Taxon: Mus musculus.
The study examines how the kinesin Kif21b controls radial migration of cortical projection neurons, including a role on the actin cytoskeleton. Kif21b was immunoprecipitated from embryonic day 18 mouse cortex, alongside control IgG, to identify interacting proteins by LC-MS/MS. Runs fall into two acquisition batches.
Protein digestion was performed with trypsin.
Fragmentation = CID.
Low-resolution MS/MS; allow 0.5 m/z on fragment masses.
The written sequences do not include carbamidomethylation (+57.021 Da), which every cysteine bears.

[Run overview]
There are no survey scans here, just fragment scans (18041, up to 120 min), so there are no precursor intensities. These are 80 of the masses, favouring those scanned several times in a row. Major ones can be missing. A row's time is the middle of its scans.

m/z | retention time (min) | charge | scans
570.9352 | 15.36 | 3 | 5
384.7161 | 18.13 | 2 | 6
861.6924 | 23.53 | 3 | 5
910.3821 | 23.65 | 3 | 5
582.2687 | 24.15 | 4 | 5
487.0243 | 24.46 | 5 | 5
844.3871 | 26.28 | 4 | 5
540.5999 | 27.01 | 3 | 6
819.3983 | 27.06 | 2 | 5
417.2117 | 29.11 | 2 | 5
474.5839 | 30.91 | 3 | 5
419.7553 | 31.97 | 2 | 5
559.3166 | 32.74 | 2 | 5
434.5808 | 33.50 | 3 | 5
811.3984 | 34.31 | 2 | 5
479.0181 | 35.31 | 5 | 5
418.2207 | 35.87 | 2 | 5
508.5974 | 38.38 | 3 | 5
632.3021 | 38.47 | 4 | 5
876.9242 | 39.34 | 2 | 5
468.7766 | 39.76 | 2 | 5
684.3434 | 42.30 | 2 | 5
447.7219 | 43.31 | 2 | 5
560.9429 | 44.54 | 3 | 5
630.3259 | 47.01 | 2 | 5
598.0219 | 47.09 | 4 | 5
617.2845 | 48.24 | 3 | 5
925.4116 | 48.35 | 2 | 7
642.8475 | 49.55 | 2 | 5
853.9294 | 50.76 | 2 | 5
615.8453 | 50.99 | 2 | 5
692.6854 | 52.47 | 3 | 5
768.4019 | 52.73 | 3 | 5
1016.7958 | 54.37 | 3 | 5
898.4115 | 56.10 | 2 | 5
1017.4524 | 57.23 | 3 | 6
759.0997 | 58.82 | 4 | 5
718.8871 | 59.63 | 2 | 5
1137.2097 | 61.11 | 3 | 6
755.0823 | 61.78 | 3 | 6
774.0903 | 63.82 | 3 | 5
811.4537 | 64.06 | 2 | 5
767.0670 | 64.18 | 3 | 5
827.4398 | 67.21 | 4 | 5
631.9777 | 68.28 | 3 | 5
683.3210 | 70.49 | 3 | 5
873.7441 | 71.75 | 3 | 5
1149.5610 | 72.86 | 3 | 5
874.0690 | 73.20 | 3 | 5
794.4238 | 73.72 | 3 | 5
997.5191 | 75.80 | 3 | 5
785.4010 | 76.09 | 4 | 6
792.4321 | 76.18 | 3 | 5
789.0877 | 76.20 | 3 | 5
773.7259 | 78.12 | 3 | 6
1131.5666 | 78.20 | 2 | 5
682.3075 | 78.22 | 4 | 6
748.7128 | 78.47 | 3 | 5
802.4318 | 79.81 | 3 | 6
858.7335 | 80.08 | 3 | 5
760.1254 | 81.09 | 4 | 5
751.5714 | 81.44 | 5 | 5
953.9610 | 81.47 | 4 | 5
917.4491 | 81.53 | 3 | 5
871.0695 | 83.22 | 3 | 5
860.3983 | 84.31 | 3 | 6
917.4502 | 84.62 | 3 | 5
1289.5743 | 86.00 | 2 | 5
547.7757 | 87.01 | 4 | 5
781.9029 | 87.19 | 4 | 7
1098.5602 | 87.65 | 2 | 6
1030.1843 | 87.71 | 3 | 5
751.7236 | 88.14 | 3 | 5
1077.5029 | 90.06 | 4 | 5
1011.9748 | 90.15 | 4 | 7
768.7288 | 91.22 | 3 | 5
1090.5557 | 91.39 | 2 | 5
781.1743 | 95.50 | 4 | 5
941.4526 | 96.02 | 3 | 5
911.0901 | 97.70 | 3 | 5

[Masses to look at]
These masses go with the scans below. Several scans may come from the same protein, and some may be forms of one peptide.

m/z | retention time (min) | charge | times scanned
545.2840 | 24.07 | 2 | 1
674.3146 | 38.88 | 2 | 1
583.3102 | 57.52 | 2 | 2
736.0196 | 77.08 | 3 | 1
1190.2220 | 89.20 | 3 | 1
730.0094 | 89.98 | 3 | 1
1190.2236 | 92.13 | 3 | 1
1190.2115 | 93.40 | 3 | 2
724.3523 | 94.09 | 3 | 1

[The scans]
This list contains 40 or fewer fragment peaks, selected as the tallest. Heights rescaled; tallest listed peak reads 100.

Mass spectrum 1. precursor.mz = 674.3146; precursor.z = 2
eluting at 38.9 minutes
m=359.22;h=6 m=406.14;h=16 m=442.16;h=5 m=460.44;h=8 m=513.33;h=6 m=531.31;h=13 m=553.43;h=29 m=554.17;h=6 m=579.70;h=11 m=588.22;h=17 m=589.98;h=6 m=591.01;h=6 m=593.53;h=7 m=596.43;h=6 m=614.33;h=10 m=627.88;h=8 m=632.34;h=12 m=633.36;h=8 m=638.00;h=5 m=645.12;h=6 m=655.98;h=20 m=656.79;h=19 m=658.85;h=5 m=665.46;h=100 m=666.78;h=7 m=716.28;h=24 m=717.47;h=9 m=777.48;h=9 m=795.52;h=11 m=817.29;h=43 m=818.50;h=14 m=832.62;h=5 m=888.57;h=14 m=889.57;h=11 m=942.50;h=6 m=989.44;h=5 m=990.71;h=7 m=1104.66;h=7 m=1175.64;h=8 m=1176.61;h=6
Annotated peaks:
  406.14 y3 +CVK
  553.43 y4 +F
  716.28 y5 +Y
  817.29 y6 +T
  888.57 y7 +A
  989.44 y8 +T
  1104.66 y9 +D
  359.22 b3 +NED
  460.44 b4 +T
  531.31 b5 +A
  632.34 b6 +T
  795.52 b7 +Y
  942.50 b8 +F
  442.16 b4-18
  513.33 b5-18
  614.33 b6-18
  777.48 b7-18
  665.46 parent-18^2
  717.47 y5 M+1
Putative IDs:
* NEDTATYFCVK (very strong)
Source protein: Anti-myosin immunoglobulin heavy chain variable region (Q9JL79)

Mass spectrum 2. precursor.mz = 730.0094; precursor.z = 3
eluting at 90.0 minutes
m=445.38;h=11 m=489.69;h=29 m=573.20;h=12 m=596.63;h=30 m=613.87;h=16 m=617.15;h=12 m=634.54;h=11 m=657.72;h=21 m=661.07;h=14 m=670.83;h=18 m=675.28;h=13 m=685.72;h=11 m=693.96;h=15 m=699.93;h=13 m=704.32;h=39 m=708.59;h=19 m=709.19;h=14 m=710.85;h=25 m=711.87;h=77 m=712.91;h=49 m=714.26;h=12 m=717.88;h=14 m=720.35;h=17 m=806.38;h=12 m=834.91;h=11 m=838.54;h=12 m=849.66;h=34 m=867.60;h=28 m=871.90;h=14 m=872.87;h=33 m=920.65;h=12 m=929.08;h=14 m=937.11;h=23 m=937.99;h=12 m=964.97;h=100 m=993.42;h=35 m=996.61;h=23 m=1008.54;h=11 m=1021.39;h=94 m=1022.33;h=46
Annotated peaks:
  849.66 y7
  596.63 y10^2 +TLQ
  993.42 y16^2
  445.38 b4
  704.32 b6 +MQ
  867.60 b7 +Y
  996.61 b8 +E
  929.08 b15^2
  1021.39 b17^2 +AL
  661.07 y11^2 or b11-18^2
Putative IDs:
* SDLEMQYETLQEELM[Oxidation]ALK via the M+1 peak (weak)
* SDLEMQYETLQ[Deamidated]EELM[Oxidation]ALK (weak)
A deamidated peptide is hard to tell from a heavier isotope of the unmodified one.
Source protein: Keratin, type I cytoskeletal 9 (KRT9, P35527, Homo sapiens) (or a close relative), a common contaminant

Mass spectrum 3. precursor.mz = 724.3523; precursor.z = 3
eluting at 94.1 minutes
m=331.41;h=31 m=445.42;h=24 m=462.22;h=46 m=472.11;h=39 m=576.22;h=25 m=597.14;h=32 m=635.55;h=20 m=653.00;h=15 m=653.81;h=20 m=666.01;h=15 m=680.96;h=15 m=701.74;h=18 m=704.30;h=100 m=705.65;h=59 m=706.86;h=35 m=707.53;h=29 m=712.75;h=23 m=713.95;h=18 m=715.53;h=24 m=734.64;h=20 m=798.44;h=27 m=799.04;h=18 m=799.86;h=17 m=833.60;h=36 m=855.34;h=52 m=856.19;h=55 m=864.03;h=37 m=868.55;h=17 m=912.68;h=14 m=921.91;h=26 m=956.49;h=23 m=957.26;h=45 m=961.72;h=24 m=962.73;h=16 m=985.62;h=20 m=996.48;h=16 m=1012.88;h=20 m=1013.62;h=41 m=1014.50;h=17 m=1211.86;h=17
Annotated peaks:
  331.41 y3 +ALK
  462.22 y4 +M
  833.60 y7 +EEL
  961.72 y8 +Q
  653.00 y11^2 +ETL
  798.44 y13^2 +QY
  864.03 y14^2 +M
  576.22 b5
  996.48 b8 +QYE
  855.34 b14^2
  956.49 b16^2 +MA
  1012.88 b17^2 +L
  597.14 b10-18^2
  445.42 b4 or y4-17
  704.30 b6 or y6
  734.64 y12^2 or b12^2
  962.73 y8 M+1
Putative IDs:
* SDLEMQYETLQEELMALK (very strong)
Source protein: Keratin, type I cytoskeletal 9 (KRT9, P35527, Homo sapiens) (or a close relative), a common contaminant

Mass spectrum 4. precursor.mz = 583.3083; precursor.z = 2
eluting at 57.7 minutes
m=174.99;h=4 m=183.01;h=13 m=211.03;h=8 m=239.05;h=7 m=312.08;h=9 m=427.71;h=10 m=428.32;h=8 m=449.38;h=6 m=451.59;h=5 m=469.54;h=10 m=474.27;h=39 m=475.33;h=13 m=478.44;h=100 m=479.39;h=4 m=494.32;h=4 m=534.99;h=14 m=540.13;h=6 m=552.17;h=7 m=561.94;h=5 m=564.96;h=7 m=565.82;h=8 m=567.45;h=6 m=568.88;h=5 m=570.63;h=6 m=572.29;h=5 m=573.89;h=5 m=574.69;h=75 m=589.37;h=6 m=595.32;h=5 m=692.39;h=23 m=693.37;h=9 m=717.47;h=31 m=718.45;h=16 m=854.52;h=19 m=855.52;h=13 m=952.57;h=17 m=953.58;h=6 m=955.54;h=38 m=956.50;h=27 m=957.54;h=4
Annotated peaks:
  174.99 y1 +R
  474.27 y3 +WL
  589.37 y4 +D
  717.47 y5 +Q
  854.52 y6 +H
  427.71 y6^2
  955.54 y7 +T
  478.44 y7^2
  534.99 y8^2 +I
  211.03 b2 +PI
  312.08 b3 +T
  449.38 b4 +H
  692.39 b6 +QD
  572.29 y4-17
  469.54 y7-18^2
  183.01 a2
  574.69 parent-18^2
  475.33 y3 M+1
  693.37 b6 M+1
  718.45 y5 M+1
  855.52 y6 M+1
  956.50 y7 M+1
Putative IDs:
* PITHQDWLR (very strong)

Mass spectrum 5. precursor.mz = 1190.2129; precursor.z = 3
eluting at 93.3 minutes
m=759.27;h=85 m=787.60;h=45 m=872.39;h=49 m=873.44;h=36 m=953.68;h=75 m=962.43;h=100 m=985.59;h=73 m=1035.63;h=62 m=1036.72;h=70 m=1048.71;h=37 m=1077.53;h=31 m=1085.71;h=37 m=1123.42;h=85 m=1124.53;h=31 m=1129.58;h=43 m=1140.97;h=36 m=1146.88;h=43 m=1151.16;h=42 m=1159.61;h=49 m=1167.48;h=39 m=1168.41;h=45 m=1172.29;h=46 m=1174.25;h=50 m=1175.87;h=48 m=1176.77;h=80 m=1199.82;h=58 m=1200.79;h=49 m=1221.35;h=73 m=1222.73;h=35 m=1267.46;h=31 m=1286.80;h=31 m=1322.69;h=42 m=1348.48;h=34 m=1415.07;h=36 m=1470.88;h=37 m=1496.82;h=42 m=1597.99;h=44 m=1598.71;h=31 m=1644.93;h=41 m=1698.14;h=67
Annotated peaks:
  759.27 y6
  872.39 y7 +I
  1035.63 y8 +Y
  1322.69 y10 +TW
  1598.71 y12 +Q[Deamidated]F
  962.43 y15^2 +PEV
  1077.53 y17^2 +DD
  787.60 b7
  985.59 b9 +VV
  1199.82 b11 +DV
  1286.80 b12 +S
  1267.46 b22^2
  1698.14 b29^2 or y13
  1200.79 b11 M+1
Putative IDs:
* TPEVTCVVVDVSQ[Deamidated]DDPEVQ[Deamidated]FTWYINNEQVR (weak)
* TPEVTCVVVDVSQ[Deamidated]DDPEVQFTWYIN[Deamidated]NEQVR (very weak)
* TPEVTCVVVDVSQ[Deamidated]DDPEVQFTWYINN[Deamidated]EQVR (very weak)
* TPEVTCVVVDVSQ[Deamidated]DDPEVQFTWYINNEQ[Deamidated]VR (very weak)
The fragments leave the site open.

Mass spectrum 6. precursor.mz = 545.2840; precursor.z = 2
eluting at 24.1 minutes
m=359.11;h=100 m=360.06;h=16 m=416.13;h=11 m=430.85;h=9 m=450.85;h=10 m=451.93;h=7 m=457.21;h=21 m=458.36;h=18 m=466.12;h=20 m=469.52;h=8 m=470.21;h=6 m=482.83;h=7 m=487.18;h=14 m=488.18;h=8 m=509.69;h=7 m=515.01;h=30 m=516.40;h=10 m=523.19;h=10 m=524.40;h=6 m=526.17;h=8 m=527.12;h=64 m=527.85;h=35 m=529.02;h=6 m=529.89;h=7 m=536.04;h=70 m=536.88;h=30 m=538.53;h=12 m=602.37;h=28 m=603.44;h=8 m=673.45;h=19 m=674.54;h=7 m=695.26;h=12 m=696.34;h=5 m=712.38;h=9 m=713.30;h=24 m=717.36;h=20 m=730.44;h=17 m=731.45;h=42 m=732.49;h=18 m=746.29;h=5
Annotated peaks:
  487.18 y4
  602.37 y5 +D
  730.44 y6 +Q
  717.36 b6
  712.38 y6-18
  713.30 y6-17
  536.04 parent-18^2
Putative IDs:
* VFLQDNPTR (weak)
* RVCAGEGLAR via the M+1 peak (very weak)
More than one sequence is compatible with the scan.

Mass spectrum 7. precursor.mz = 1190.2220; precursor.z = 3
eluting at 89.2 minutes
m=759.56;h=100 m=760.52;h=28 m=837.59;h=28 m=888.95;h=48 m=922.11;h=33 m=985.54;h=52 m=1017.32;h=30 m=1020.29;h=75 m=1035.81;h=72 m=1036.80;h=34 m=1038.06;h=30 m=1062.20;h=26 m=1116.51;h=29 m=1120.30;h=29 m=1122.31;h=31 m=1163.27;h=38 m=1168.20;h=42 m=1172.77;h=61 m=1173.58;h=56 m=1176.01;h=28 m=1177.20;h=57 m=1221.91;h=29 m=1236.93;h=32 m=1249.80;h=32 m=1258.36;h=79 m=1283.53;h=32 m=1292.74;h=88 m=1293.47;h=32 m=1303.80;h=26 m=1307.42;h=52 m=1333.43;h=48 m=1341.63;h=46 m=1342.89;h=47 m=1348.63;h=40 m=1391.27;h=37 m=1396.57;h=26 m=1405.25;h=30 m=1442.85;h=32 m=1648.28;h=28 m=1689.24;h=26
Annotated peaks:
  759.56 y6
  1035.81 y8 +YI
  1221.91 y9 +W
  1020.29 y16^2
  1341.63 y22^2
  1391.27 y23^2 +V
  1348.63 b23^2
  1405.25 b24^2 +I
  1258.36 b22-18^2
  1396.57 b24-18^2
  985.54 b18^2 or b9
  760.52 y6 M+1
  1036.80 y8 M+1
Putative IDs:
* TPEVTCVVVDVSQDDPEVQ[Deamidated]FTWYINNEQVR via the M+1 peak (weak)
* TPEVTCVVVDVSQ[Deamidated]DDPEVQFTWYINNEQVR via the M+1 peak (very weak)

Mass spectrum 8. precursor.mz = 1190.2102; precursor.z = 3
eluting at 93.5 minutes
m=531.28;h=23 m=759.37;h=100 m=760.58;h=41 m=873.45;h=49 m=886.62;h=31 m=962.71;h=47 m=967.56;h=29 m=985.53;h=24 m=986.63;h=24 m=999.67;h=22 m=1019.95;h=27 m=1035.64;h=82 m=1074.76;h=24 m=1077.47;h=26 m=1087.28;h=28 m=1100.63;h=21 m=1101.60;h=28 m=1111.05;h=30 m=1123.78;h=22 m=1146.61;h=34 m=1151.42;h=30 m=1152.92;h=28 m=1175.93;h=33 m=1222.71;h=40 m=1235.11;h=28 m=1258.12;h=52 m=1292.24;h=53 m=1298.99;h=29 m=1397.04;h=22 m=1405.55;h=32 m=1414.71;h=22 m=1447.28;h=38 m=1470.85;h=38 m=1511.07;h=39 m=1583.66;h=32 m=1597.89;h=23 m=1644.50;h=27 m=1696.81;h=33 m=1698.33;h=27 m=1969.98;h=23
Annotated peaks:
  531.28 y4
  873.45 y7 +INN[Deamidated]
  1222.71 y9 +WY
  1470.85 y11 +FT
  1235.11 y20^2
  886.62 b8
  1100.63 b10 +VD
  1414.71 b13 +VSQ
  1969.98 b18
  1123.78 b20^2 +Q[Deamidated]F
  1405.55 b24^2
  967.56 b9-18
  1258.12 b22-18^2
  1511.07 b26-18^2
  985.53 b9 or b18^2
Putative IDs:
* TPEVTCVVVDVSQDDPEVQ[Deamidated]FTWYINN[Deamidated]EQVR (very weak)
* TPEVTCVVVDVSQDDPEVQ[Deamidated]FTWYINNEQ[Deamidated]VR (very weak)
* TPEVTCVVVDVSQ[Deamidated]DDPEVQFTWYINN[Deamidated]EQVR (very weak)
* TPEVTCVVVDVSQDDPEVQ[Deamidated]FTWYIN[Deamidated]NEQVR (very weak)
The fragments leave the site open.

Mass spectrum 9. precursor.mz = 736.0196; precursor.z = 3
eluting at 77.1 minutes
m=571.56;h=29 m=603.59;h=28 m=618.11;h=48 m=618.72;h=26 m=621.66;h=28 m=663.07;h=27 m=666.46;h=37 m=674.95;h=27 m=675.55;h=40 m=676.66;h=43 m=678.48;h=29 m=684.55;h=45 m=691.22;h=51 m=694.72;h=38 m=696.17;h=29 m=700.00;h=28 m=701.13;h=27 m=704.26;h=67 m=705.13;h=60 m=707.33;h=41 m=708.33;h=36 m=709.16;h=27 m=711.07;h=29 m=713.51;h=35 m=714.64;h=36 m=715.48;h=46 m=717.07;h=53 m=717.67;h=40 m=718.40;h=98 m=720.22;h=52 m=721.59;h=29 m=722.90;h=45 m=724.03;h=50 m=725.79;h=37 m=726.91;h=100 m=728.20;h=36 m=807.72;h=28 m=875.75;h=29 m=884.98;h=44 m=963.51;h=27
Annotated peaks: -
Putative IDs: no confident match

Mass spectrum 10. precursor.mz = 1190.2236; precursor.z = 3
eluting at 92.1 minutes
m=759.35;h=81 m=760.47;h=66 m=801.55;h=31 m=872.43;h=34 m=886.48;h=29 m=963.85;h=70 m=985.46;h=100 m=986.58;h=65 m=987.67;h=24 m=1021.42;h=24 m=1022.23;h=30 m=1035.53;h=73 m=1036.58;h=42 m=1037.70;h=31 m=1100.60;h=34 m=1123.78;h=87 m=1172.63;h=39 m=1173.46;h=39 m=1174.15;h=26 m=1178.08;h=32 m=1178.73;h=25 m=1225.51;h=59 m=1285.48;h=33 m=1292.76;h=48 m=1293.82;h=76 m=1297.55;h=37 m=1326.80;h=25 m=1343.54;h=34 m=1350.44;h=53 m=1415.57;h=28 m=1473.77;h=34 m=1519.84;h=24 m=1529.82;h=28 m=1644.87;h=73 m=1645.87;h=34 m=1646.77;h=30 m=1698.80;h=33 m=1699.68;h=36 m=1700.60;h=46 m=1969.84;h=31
Annotated peaks:
  759.35 y6
  872.43 y7 +I
  1035.53 y8 +Y
  886.48 b8
  1100.60 b10 +VD
  1529.82 b14
  1644.87 b15 +D
  1969.84 b18 +PEV
  1123.78 b20^2 +Q[Deamidated]F
  1174.15 b21^2 +T
  985.46 b9 or b18^2
  1036.58 y8 M+1
  1645.87 b15 M+1
Putative IDs:
* TPEVTCVVVDVSQDDPEVQ[Deamidated]FTWYINNEQVR via the M+1 peak (very weak)
* TPEVTCVVVDVSQ[Deamidated]DDPEVQ[Deamidated]FTWYINNEQVR (very weak)
* TPEVTCVVVDVSQDDPEVQ[Deamidated]FTWYINN[Deamidated]EQVR (very weak)
* TPEVTCVVVDVSQDDPEVQ[Deamidated]FTWYIN[Deamidated]NEQVR (very weak)

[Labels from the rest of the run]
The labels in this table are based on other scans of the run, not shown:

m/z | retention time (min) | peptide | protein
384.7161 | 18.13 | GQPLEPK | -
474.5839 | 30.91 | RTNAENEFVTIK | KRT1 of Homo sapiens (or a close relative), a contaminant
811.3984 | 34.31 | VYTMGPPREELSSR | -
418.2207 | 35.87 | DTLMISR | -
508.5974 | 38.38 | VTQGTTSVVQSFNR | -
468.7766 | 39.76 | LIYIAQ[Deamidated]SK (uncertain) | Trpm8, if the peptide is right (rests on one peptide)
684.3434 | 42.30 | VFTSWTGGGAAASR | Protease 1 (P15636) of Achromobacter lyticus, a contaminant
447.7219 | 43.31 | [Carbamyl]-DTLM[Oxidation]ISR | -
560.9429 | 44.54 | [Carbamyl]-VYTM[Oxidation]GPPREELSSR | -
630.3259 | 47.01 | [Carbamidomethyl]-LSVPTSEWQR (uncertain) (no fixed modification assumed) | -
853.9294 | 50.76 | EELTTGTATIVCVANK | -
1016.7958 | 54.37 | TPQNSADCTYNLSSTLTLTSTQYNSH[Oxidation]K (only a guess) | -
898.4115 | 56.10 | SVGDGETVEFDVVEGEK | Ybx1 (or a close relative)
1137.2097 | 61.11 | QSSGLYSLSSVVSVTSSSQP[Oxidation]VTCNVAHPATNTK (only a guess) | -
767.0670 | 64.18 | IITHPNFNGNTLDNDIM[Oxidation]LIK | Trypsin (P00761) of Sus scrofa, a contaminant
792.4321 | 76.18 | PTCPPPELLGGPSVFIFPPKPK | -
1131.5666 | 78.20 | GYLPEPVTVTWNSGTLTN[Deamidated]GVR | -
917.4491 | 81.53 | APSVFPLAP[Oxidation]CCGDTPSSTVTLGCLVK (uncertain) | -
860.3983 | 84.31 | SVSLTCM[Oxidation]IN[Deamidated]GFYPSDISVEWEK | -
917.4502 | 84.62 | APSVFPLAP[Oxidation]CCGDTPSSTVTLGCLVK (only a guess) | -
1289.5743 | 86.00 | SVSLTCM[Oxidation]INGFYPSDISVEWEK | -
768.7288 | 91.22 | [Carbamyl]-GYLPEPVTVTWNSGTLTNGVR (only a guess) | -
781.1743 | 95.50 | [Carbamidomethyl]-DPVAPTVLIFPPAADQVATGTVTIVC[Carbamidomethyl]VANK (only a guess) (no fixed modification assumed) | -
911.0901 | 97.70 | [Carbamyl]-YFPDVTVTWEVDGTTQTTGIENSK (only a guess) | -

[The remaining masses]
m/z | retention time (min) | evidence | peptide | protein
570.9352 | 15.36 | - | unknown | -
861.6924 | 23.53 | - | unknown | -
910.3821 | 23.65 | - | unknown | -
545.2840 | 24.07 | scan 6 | VFLQDNPTR (only a guess) | -
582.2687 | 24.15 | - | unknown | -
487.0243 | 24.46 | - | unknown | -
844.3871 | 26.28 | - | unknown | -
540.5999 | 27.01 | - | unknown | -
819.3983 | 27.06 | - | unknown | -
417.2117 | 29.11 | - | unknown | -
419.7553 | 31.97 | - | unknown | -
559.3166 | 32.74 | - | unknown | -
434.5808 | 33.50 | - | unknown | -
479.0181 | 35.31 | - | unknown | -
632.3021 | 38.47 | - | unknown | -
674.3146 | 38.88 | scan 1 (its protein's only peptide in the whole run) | NEDTATYFCVK | Anti-myosin immunoglobulin heavy chain variable region (Q9JL79) (rests on one peptide)
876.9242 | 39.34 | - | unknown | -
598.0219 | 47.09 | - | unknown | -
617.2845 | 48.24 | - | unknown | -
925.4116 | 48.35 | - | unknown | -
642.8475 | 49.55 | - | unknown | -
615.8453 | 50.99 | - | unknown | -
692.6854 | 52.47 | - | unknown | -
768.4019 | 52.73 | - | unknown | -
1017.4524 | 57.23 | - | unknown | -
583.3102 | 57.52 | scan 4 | PITHQDWLR | -
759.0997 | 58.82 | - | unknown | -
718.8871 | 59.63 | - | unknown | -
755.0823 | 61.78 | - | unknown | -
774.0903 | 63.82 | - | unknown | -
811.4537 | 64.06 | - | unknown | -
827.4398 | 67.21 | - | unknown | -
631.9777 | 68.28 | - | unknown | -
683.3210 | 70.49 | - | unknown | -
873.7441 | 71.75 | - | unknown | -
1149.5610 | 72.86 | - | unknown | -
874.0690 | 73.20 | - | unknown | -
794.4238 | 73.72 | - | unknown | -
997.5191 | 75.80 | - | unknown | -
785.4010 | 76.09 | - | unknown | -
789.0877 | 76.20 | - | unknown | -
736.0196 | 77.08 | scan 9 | unknown | -
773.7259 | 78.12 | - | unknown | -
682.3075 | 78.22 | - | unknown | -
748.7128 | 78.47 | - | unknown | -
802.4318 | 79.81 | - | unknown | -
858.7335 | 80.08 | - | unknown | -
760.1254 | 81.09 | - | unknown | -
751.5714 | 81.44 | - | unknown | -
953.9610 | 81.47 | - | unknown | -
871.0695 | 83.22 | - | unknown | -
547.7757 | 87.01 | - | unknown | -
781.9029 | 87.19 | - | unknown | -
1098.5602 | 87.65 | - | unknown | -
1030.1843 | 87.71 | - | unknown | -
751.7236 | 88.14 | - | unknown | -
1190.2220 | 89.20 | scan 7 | TPEVTCVVVDVSQDDPEVQ[Deamidated]FTWYINNEQVR via the M+1 peak (uncertain) | -
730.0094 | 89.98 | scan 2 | SDLEMQYETLQEELM[Oxidation]ALK via the M+1 peak (uncertain) | KRT9 of Homo sapiens (or a close relative), a contaminant
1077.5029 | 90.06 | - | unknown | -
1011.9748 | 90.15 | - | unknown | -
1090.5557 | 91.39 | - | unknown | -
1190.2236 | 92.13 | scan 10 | TPEVTCVVVDVSQDDPEVQ[Deamidated]FTWYINNEQVR via the M+1 peak (only a guess) | -
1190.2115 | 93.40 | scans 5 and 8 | TPEVTCVVVDVSQ[Deamidated]DDPEVQ[Deamidated]FTWYINNEQVR (only a guess) | -
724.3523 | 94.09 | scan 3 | SDLEMQYETLQEELMALK | KRT9 of Homo sapiens (or a close relative), a contaminant
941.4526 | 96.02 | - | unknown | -